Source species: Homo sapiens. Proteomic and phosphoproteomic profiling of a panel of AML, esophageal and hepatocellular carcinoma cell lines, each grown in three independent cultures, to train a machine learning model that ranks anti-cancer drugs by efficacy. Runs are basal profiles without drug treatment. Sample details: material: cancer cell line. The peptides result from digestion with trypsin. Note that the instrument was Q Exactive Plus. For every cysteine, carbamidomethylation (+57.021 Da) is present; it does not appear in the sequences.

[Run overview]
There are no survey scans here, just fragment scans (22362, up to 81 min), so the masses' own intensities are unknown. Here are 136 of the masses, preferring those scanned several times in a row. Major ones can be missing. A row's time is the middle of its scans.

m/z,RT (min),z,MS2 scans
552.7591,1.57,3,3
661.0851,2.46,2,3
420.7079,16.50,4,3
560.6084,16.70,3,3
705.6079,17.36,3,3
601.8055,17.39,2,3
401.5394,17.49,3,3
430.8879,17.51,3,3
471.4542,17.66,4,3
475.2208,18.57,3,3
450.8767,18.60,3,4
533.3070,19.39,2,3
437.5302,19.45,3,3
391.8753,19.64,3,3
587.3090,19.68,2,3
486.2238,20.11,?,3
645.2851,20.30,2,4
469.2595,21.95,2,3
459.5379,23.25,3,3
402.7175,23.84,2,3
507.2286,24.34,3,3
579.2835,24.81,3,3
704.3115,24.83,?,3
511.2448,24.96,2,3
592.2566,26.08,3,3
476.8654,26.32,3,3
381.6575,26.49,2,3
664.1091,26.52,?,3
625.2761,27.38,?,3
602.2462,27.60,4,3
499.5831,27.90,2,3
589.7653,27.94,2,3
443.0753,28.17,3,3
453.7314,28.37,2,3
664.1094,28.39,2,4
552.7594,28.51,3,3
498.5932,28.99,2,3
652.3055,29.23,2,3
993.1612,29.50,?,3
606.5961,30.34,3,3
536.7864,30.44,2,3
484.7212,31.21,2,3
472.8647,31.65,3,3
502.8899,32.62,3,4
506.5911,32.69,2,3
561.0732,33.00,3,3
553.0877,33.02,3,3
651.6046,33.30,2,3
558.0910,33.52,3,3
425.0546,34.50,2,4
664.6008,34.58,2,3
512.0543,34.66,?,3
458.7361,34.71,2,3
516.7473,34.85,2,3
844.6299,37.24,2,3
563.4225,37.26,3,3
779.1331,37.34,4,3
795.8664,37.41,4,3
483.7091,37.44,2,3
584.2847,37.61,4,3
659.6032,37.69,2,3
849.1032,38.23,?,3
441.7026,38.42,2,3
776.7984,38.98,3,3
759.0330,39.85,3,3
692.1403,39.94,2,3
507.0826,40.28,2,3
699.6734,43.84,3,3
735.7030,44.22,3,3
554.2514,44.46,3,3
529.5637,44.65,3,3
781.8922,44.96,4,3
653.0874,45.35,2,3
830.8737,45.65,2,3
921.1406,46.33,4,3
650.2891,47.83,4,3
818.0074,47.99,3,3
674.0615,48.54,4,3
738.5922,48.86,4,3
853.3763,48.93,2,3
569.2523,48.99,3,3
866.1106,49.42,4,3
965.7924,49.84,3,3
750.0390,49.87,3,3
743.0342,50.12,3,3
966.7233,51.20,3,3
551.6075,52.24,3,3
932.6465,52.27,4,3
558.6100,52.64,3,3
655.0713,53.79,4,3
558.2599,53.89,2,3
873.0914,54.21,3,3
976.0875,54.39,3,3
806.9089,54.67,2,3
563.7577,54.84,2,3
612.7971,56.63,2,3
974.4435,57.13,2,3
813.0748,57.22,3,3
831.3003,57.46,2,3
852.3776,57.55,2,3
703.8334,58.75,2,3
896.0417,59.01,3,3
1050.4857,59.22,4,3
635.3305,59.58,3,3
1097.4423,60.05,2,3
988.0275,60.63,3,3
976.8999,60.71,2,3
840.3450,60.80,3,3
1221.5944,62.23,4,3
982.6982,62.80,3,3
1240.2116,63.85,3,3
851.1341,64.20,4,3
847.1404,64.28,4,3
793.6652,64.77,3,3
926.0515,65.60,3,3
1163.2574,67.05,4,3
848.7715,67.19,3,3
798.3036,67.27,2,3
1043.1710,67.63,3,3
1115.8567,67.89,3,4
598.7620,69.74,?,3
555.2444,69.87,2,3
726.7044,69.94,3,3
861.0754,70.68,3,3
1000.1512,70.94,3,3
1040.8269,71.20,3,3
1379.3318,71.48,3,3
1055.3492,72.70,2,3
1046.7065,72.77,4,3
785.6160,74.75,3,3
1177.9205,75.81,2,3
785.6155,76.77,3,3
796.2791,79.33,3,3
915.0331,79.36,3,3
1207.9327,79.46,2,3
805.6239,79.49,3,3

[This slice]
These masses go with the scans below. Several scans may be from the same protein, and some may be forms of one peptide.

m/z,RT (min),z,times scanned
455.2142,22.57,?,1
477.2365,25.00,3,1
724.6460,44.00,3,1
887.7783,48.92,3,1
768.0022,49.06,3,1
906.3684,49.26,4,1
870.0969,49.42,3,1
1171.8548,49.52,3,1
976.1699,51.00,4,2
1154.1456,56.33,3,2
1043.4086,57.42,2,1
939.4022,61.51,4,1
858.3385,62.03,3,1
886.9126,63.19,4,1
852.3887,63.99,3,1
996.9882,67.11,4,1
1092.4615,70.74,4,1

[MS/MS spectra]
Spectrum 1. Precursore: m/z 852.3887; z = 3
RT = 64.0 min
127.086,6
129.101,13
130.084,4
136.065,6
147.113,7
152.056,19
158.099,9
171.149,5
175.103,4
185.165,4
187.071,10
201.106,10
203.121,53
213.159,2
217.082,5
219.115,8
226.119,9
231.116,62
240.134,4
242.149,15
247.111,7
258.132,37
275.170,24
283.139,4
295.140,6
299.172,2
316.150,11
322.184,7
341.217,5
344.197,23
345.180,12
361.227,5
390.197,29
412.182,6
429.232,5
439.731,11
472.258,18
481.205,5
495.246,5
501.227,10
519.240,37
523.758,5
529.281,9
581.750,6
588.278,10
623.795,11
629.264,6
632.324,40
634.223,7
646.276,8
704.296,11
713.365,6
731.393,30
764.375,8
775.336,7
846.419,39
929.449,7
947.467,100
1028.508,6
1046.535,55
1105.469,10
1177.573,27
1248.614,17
Candidate sequences:
#1 MVIQGPSS(+79.97)PQGEAM(+15.99)VTDVLEDQK	85%
#2 MVIQGPSS(+79.97)P(+15.99)QGEAMVTDVLEDQK	5%
Source protein: TP53-binding protein 1 (TP53BP1, Q12888)
Peak annotations for the leading candidate:
129.101  y1-H2O+
130.084  y1-NH3+
147.113  y1+
185.165  internal-VI-CO
187.071  internal-GE
203.121  a2+
213.159  internal-VI
217.082  internal-TD
219.115  internal-M(+15.99)V-CO
226.119  internal-PQ
231.116  b2+
242.149  internal-IQ
247.111  internal-M(+15.99)V
275.170  y2+
283.139  internal-QGP
299.172  internal-IQG
316.150  internal-VTD
341.217  internal-VIQ
344.197  b3+
390.197  y3+
412.182  internal-PQGE
429.232  internal-TDVL
472.258  b4+
501.227  y4-H2O+
519.240  y4+
529.281  b5+
588.278  y10-H2O++
632.324  y5+
634.223  internal-PSS(+79.97)PQG
713.365  b7+
731.393  y6+
846.419  y7+
929.449  y8-H2O+
947.467  y8+
1046.535  y9+
1105.469  b10+

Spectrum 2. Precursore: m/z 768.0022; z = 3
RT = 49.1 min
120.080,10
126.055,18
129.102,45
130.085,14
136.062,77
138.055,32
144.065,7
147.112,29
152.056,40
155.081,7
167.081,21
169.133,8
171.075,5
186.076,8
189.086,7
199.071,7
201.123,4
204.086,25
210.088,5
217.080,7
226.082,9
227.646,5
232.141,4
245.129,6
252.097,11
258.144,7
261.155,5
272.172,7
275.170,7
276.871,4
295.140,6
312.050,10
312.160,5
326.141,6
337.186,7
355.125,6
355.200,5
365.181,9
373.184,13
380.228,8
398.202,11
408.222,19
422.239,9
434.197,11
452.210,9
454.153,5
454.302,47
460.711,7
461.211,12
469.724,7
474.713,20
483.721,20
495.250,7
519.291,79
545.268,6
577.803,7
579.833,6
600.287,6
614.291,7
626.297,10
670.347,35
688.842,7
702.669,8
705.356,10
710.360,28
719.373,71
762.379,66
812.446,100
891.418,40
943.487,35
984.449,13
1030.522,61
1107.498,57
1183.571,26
Candidate sequences:
#1 QDKPMDTS(+79.97)VLSEEGGEPFQK	60%
#2 QDKPMDT(+79.97)SVLSEEGGEPFQK	35%
Source protein: TP53-binding protein 1 (TP53BP1, Q12888)
Peak annotations for the leading candidate:
120.080  immonium F
129.102  y1-H2O+
130.085  y1-NH3+
147.112  y1+
226.082  b2-H2O+
258.144  y2-NH3+
275.170  y2+
373.184  y7-NH3++
422.239  y3+
452.210  b4-NH3+
519.291  y4+
600.287  b5+
705.356  y6+
762.379  y7+
891.418  y8+
984.449  b9-H3PO4+
1107.498  y10+

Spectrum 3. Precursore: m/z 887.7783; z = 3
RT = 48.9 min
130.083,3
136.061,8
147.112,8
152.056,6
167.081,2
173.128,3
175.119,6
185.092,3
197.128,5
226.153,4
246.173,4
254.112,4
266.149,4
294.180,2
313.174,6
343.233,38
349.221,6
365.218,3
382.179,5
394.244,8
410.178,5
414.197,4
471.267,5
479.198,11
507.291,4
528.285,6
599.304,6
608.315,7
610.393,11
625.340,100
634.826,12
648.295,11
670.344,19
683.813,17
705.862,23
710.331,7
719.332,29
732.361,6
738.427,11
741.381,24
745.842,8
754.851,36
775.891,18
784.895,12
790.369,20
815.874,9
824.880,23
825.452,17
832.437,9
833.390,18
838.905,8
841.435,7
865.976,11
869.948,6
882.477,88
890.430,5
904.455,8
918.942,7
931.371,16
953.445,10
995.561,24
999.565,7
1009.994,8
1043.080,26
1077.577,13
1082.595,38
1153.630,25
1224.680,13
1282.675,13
Candidate sequences:
#1 GSQHS(+79.97)PTRPPVAAAAASLGSLPGPGAAR	99%
Source protein: Glucocorticoid-induced transcript 1 protein (GLCCI1, Q86VQ1)
Peak annotations:
175.119  y1+
197.128  internal-PV
294.180  internal-PPV
313.174  y7++
365.218  internal-PPVA
382.179  a4+
410.178  b4+
471.267  y5+
479.198  b5-H3PO4+
507.291  internal-PPVAAA
528.285  y6+
599.304  b12-H3PO4++
608.315  y7-NH3+
625.340  y7+
634.826  b13-H3PO4++
648.295  b12++
670.344  b14-H3PO4++
683.813  b13++
705.862  b15-H3PO4++
710.331  b14-H2O++
719.332  b14++
738.427  y8+
741.381  b16-H3PO4++
745.842  b15-H2O++
754.851  b15++
784.895  b17-H3PO4++
790.369  b16++
824.880  b17-H2O++
825.452  y9+
833.390  b8-H3PO4+
841.435  b18-H3PO4++
865.976  y20++
869.948  b19-H3PO4++
882.477  y10+
890.430  b18++
918.942  b19++
931.371  b8+
953.445  b20-H2O++
995.561  y11+
1009.994  b21-H2O++
1043.080  y23++
1077.577  y24-H3PO4++
1082.595  y12+
1153.630  y13+
1224.680  y14+

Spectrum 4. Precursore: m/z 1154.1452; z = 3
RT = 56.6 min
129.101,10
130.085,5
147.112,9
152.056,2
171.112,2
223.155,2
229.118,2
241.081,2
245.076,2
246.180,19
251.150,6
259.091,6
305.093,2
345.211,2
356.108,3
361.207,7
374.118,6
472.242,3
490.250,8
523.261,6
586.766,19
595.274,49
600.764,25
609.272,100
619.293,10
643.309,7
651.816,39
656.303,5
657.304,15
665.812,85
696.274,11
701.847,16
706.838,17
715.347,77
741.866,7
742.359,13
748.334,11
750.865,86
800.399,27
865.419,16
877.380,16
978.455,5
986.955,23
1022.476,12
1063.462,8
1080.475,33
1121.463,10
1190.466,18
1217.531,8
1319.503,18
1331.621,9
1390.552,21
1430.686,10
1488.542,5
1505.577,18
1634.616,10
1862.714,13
Candidate sequences:
#1 CGSGPVHISGQHLVAVEEDAES(+79.97)EDEEEEDVK	99%
Source protein: Nucleophosmin (NPM1, P06748)
Peak annotations:
129.101  y1-H2O+
130.085  y1-NH3+
147.112  y1+
171.112  internal-VA
223.155  internal-HI-CO
229.118  internal-VE
241.081  internal-EE-H2O
245.076  internal-ED
246.180  y2+
251.150  internal-HI
259.091  internal-EE
305.093  b3+
356.108  internal-EED-H2O
361.207  y3+
374.118  internal-EED
472.242  y4-H2O+
490.250  y4+
600.764  b12-NH3++
609.272  b12++
619.293  y5+
657.304  b13-NH3++
665.812  b13++
706.838  b14-NH3++
715.347  b14++
741.866  b15-H2O++
742.359  b15-NH3++
748.334  y6+
750.865  b15++
800.399  b16++
877.380  y7+
978.455  b19-NH3++
986.955  b19++
1022.476  b20++
1063.462  b11-NH3+
1080.475  b11+
1121.463  y9+
1190.466  y10-H3PO4+
1217.531  b12+
1319.503  y11-H3PO4+
1390.552  y12-H3PO4+
1488.542  y12+
1505.577  y13-H3PO4+
1634.616  y14-H3PO4+
1862.714  y16-H3PO4+

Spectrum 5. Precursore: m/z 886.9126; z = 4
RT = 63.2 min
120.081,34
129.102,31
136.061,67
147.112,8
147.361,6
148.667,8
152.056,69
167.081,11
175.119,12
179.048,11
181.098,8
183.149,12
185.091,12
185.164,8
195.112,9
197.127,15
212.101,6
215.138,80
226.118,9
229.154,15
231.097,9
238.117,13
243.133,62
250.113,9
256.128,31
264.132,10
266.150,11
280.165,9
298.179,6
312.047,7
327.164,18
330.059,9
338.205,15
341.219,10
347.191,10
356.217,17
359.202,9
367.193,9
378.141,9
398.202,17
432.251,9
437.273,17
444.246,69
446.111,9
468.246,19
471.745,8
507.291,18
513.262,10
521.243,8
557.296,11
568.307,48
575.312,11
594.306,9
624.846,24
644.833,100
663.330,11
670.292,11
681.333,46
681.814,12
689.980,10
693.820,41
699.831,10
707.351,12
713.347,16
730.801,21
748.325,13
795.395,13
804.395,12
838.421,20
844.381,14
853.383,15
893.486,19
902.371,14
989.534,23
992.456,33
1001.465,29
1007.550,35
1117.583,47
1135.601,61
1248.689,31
Candidate sequences:
#1 ELLVSQHTVQLVGGLS(+79.97)PLSS(+79.97)PSDTKAES(+79.97)PAEK	60%
#2 ELLVSQHTVQLVGGLS(+79.97)PLS(+79.97)SPSDTKAES(+79.97)PAEK	25%
Source protein: Apoptotic chromatin condensation inducer in the nucleus (ACIN1, Q9UKV3)
Peak annotations for the leading candidate:
129.102  y1-H2O+
147.112  y1+
215.138  a2+
243.133  b2+
338.205  b3-H2O+
341.219  internal-VQL
347.191  y3+
356.217  b3+
378.141  internal-LS(+79.97)P
437.273  b4-H2O+
444.246  y4+
471.745  y9-H3PO4++
513.262  y5-H3PO4+
568.307  b10++
624.846  b11++
670.292  y12++
713.347  y7-H3PO4+
748.325  y14-H3PO4++
853.383  y16-H3PO4++
902.371  y16++
989.534  b9-H2O+
1007.550  b9+
1135.601  b10+
1248.689  b11+

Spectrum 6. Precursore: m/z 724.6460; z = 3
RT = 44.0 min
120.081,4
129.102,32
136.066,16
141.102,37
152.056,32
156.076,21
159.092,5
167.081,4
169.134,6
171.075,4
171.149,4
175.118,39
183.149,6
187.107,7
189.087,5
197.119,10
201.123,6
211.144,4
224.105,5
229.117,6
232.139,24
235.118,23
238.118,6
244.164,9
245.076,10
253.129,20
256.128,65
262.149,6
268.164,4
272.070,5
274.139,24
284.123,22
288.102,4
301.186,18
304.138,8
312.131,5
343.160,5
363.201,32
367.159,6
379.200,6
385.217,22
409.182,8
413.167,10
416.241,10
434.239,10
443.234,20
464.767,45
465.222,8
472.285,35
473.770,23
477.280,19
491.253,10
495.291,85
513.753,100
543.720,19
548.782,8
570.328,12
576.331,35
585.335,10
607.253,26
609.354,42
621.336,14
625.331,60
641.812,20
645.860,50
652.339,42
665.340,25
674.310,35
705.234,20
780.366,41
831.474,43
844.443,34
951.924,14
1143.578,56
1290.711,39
Candidate sequences: not identified

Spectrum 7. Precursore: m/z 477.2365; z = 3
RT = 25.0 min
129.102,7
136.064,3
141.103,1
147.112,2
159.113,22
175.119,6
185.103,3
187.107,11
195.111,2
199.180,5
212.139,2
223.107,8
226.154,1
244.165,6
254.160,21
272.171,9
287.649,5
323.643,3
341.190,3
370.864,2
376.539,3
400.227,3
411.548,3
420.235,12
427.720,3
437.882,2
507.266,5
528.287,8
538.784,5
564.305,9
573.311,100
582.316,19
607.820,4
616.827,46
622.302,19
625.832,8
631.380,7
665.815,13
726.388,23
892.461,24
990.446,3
Candidate sequences:
#1 VSPRPS(+79.97)PTQQPR	99%
Source protein: Isoform 2 of Transmembrane and immunoglobulin domain-containing protein 2 (TMIGD2, Q96BF3-2) (or a close relative)
Peak annotations:
159.113  a2+
175.119  y1+
187.107  b2+
254.160  y2-H2O+
272.171  y2+
341.190  internal-SPR
400.227  y3+
528.287  y4+
573.311  y10-H3PO4++
616.827  y11-H3PO4++
622.302  y10++
665.815  y11++
726.388  y6+
892.461  y8-H3PO4+
990.446  y8+

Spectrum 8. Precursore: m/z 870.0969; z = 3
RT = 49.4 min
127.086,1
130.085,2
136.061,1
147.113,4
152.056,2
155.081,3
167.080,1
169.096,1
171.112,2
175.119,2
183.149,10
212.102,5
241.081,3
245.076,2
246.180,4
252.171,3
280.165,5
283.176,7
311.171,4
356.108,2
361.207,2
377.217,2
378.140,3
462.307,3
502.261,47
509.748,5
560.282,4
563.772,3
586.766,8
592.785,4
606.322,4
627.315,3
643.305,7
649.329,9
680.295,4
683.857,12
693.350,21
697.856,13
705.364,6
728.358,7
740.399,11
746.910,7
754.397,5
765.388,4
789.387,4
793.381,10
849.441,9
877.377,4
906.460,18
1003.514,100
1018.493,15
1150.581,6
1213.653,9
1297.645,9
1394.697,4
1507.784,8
Candidate sequences:
#1 LPTTDGAHPQPIS(+79.97)PIPGGVSSSGLSR	90%
Source protein: Endothelial cell-selective adhesion molecule (ESAM, Q96AP7)
Peak annotations:
127.086  internal-PG-CO
155.081  internal-PG
171.112  internal-GL
175.119  y1+
183.149  a2+
212.102  internal-PGG
311.171  internal-PGGV
378.140  internal-PIS(+79.97)
502.261  y11++
509.748  b10++
606.322  y6+
649.329  b13-H3PO4++
693.350  y7+
697.856  b14-H3PO4++
746.910  y16-H3PO4++
754.397  b15-H3PO4++
765.388  a8+
793.381  b8+
849.441  y9+
906.460  y10+
1003.514  y11+
1018.493  b10+
1150.581  y24-H3PO4++
1213.653  y13+
1297.645  b13-H3PO4+
1394.697  b14-H3PO4+
1507.784  b15-H3PO4+

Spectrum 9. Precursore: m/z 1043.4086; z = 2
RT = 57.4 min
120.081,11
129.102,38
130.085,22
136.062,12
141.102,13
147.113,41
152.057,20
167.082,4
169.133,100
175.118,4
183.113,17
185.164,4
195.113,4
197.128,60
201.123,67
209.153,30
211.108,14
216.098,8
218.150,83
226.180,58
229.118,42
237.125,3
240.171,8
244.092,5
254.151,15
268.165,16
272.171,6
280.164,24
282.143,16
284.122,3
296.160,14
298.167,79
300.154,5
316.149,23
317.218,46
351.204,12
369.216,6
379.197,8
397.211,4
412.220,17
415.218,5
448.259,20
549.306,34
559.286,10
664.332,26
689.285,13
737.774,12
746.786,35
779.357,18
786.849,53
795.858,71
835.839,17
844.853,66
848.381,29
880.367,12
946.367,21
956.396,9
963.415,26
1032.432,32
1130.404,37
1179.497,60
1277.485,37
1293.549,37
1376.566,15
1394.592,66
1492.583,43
Candidate sequences:
#1 EVAPVTNFS(+79.97)DS(+79.97)DDTMVAK	98%
Source protein: G patch domain-containing protein 2-like (GPATCH2L, Q9NWQ4)
Peak annotations:
120.081  immonium F
129.102  y1-H2O+
130.085  y1-NH3+
147.113  y1+
169.133  internal-PV-CO
197.128  internal-PV
201.123  a2+
211.108  b2-H2O+
216.098  internal-TN
218.150  y2+
229.118  b2+
268.165  internal-VAP
282.143  b3-H2O+
300.154  b3+
317.218  y3+
369.216  a4+
379.197  b4-H2O+
397.211  b4+
412.220  internal-PVTN
448.259  y4+
549.306  y5+
559.286  internal-PVTNF
664.332  y6+
746.786  y13-H3PO4++
779.357  y7+
844.853  y15-H3PO4++
848.381  y8-H3PO4+
880.367  y16-H3PO4++
963.415  y9-H3PO4+
1130.404  y10-H3PO4+
1277.485  y11-H3PO4+

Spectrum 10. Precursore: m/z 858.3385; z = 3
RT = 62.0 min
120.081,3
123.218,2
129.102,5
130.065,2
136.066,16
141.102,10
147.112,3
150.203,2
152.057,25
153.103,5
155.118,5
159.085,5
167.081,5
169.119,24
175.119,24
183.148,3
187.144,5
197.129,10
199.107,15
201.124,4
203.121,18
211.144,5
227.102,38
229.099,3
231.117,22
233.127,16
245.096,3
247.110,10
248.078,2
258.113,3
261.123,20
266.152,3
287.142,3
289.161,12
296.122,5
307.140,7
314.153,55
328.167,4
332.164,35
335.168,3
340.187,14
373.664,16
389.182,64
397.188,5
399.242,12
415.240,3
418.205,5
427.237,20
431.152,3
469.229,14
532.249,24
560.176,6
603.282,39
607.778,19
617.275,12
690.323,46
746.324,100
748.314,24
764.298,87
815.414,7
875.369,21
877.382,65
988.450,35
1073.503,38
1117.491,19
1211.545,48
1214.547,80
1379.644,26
Candidate sequences:
#1 CS(+79.97)DSQSWEDIAPEIEPCAENR	35%
#2 CSDS(+79.97)QSWEDIAPEIEPCAENR	35%
#3 CSDSQS(+79.97)WEDIAPEIEPCAENR	20%
Source protein: TP53-binding protein 1 (TP53BP1, Q12888)
Peak annotations for the leading candidate:
175.119  y1+
289.161  y2+
340.187  internal-PEI
373.664  y6++
418.205  y3+
431.152  internal-WED
469.229  internal-PEIE
560.176  b5-H3PO4+
607.778  y10++
746.324  y6+
875.369  y7+
988.450  y8+
1117.491  y9+
1214.547  y10+

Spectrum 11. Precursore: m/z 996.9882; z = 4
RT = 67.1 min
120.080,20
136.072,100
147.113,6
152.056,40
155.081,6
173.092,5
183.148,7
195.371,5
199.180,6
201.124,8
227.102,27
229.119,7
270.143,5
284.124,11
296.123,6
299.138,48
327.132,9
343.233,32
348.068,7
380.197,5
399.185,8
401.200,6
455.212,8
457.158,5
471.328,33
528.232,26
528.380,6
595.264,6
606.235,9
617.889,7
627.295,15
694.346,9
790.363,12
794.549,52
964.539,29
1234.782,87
Candidate sequences:
#1 YYPTAEEVY(+79.97)GPEVETIVQEEDTQPLTEPIIKPVK	25%
#2 YYPT(+79.97)AEEVYGPEVETIVQEEDTQPLTEPIIKPVK	15%
#3 YYPTAEEVYGPEVET(+79.97)IVQEEDTQPLTEPIIKPVK	10%
#4 YYPTAEEVYGPEVETIVQEEDT(+79.97)QPLTEPIIKPVK	5%
Source protein: 116 kDa U5 small nuclear ribonucleoprotein component (EFTUD2, Q15029), if the peptide is right
Peak annotations for the leading candidate:
147.113  y1+
155.081  internal-GP
173.092  internal-TA
201.124  internal-EV-CO
227.102  internal-PE
229.119  internal-EV
270.143  internal-PTA
284.124  internal-GPE
299.138  a2+
327.132  b2+
343.233  y3+
399.185  internal-PTAE
455.212  internal-PEVE
471.328  y4+
528.232  internal-PTAEE
617.889  y11++
627.295  internal-PTAEEV
794.549  y7+
1234.782  y11+

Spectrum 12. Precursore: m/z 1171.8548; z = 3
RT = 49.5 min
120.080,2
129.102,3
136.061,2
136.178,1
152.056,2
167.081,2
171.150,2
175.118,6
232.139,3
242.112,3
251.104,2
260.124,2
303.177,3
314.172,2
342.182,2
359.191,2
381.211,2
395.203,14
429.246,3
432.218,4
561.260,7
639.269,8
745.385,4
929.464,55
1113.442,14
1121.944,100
Candidate sequences:
#1 SATVKPGAVGAGEFVS(+79.97)PCESGDNTGEPSALEEQR	40%
#2 SATVKPGAVGAGEFVSPCES(+79.97)GDNTGEPSALEEQR	10%
#3 SATVKPGAVGAGEFVSPCESGDNT(+79.97)GEPSALEEQR	10%
Source protein: TP53-binding protein 1 (TP53BP1, Q12888), if the peptide is right
Peak annotations for the leading candidate:
120.080  immonium F
175.118  y1+
242.112  b3-H2O+
260.124  b3+
303.177  y2+
314.172  internal-ALE
359.191  b4+
432.218  y3+
561.260  y4+
745.385  y6+
929.464  y8+

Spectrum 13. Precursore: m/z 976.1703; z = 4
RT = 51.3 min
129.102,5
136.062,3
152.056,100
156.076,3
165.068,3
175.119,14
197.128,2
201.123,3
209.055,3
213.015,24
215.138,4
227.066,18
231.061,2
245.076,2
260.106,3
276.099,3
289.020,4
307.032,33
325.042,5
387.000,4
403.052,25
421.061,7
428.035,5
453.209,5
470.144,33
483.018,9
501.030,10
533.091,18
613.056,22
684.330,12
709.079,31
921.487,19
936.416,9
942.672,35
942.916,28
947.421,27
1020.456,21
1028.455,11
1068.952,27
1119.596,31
Candidate sequences: no reliable match

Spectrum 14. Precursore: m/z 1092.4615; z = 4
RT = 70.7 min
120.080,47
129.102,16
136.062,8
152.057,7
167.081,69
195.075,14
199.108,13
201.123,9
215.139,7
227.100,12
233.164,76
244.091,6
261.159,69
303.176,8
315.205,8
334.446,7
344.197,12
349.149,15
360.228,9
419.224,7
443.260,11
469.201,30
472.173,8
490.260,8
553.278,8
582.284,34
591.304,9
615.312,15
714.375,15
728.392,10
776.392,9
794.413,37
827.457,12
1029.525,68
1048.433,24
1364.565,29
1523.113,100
Candidate sequences:
#1 FIVT(+79.97)LDGVPS(+79.97)PPGYMSDQEEDMCFEGM(+15.99)KPVNQTAASNK at M+1	15%
#2 FIVT(+79.97)LDGVPS(+79.97)PPGYMSDQEEDM(+15.99)CFEGMKPVNQTAASNK at M+1	10%
#3 FIVTLDGVPS(+79.97)PPGYM(+15.99)S(+79.97)DQEEDMCFEGMKPVNQTAASNK at M+1	10%
#4 FIVT(+79.97)LDGVPS(+79.97)PPGYM(+15.99)SDQEEDMCFEGMKPVNQTAASNK at M+1	10%
Source protein: Zinc finger CCCH domain-containing protein 14 (ZC3H14, Q6PJT7), if the peptide is right
Peak annotations for the leading candidate:
120.080  immonium F
129.102  y1-H2O+
233.164  a2+
261.159  b2+
360.228  b3+
419.224  y4+
443.260  b4-H3PO4+
490.260  y5+
591.304  y6+
728.392  b7-H3PO4+
827.457  b8-H3PO4+
1029.525  y10+

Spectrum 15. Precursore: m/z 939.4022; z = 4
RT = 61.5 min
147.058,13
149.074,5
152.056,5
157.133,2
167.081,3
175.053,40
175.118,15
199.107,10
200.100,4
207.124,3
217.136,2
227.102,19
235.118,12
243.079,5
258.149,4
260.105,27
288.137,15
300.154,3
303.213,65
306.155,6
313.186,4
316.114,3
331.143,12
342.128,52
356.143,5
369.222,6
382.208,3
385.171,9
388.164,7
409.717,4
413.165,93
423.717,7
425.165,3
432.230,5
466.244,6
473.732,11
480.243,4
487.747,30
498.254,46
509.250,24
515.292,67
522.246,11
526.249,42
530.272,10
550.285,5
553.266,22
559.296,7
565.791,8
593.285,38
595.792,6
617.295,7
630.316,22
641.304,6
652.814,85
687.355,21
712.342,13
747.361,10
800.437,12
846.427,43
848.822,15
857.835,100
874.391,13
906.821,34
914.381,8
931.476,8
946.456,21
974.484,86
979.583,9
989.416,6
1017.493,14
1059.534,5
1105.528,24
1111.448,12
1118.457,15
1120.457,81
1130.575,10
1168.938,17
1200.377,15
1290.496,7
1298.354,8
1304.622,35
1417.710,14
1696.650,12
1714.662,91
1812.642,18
Candidate sequences: none found

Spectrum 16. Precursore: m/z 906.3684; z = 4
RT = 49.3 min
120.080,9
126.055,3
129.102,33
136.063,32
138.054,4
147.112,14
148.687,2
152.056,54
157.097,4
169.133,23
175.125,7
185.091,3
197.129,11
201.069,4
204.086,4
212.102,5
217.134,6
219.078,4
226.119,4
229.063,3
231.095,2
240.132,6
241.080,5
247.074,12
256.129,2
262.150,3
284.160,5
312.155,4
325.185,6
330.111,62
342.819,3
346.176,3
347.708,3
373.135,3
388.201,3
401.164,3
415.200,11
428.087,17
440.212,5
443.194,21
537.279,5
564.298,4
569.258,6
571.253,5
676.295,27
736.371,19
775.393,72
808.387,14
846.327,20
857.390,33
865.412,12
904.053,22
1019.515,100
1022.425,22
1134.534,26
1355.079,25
Candidate sequences:
#1 MDT(+79.97)IQEDPSTDSHMDEDGFEKDPFPNSSTAAK	85%
Source protein: Disintegrin and metalloproteinase domain-containing protein 17 (ADAM17, P78536)
Peak annotations:
120.080  immonium F
129.102  y1-H2O+
147.112  y1+
157.097  internal-PS-CO
185.091  internal-PS
212.102  internal-PN
219.078  a2+
229.063  b2-H2O+
247.074  b2+
330.111  b3-H3PO4+
373.135  internal-QED
388.201  y8++
401.164  internal-DPST
428.087  b3+
443.194  b4-H3PO4+
564.298  y6+
571.253  b5-H3PO4+
775.393  y8+
904.053  y25+++
1019.515  y10+
1134.534  y11+

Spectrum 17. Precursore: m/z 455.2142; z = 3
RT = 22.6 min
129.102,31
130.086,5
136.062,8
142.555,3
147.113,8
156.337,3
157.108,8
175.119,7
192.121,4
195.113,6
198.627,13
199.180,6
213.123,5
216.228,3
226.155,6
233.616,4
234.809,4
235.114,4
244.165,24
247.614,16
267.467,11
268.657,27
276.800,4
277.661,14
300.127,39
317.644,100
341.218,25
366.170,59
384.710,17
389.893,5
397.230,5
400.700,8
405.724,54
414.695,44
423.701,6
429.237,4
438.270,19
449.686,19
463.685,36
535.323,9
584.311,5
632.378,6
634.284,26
Candidate sequences:
#1 RRT(+79.97)AS(+79.97)PPPPPK	99%
Source protein: Serine/arginine repetitive matrix protein 1 (SRRM1, Q8IYB3)
Peak annotations:
129.102  y1-H2O+
130.086  y1-NH3+
147.113  y1+
157.108  b2++
195.113  internal-PP
198.627  b3-H3PO4++
226.155  y2-H2O+
244.165  y2+
247.614  b3++
317.644  b5-H3PO4++
341.218  y3+
366.170  b6-H3PO4++
414.695  b7-H3PO4++
438.270  y4+
463.685  b7++
535.323  y5+
632.378  y6+
634.284  b5-H3PO4+

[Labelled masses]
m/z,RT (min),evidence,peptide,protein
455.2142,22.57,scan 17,RRT(+79.97)AS(+79.97)PPPPPK,SRRM1
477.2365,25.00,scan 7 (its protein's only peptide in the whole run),VSPRPS(+79.97)PTQQPR,TMIGD2 (or a close relative) (rests on one peptide)
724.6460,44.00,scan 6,no label,-
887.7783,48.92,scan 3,GSQHS(+79.97)PTRPPVAAAAASLGSLPGPGAAR,GLCCI1
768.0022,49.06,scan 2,QDKPMDTS(+79.97)VLSEEGGEPFQK (site uncertain),TP53BP1
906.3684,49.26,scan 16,MDT(+79.97)IQEDPSTDSHMDEDGFEKDPFPNSSTAAK,ADAM17
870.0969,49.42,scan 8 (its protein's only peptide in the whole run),LPTTDGAHPQPIS(+79.97)PIPGGVSSSGLSR,ESAM (rests on one peptide)
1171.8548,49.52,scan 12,SATVKPGAVGAGEFVS(+79.97)PCESGDNTGEPSALEEQR (only a guess),"TP53BP1, if the peptide is right"
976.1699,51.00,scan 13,no label,-
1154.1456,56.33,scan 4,CGSGPVHISGQHLVAVEEDAES(+79.97)EDEEEEDVK,NPM1
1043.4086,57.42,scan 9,EVAPVTNFS(+79.97)DS(+79.97)DDTMVAK,GPATCH2L
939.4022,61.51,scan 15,no label,-
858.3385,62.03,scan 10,CS(+79.97)DSQSWEDIAPEIEPCAENR (site uncertain),TP53BP1
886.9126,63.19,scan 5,ELLVSQHTVQLVGGLS(+79.97)PLSS(+79.97)PSDTKAES(+79.97)PAEK (site uncertain),ACIN1
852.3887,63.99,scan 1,MVIQGPSS(+79.97)PQGEAM(+15.99)VTDVLEDQK (site uncertain),TP53BP1
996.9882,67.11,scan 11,YYPTAEEVY(+79.97)GPEVETIVQEEDTQPLTEPIIKPVK (only a guess),"EFTUD2, if the peptide is right"
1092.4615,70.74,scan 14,FIVT(+79.97)LDGVPS(+79.97)PPGYMSDQEEDMCFEGM(+15.99)KPVNQTAASNK at M+1 (only a guess),"ZC3H14, if the peptide is right"

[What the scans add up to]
- Scans 1, 2 and 10: 3 peptides of TP53-binding protein 1 (TP53BP1, Q12888). These scans cover residues 388-407, 781-801 and 1107-1129 of its 1972 residues. Scan 12 may belong here too.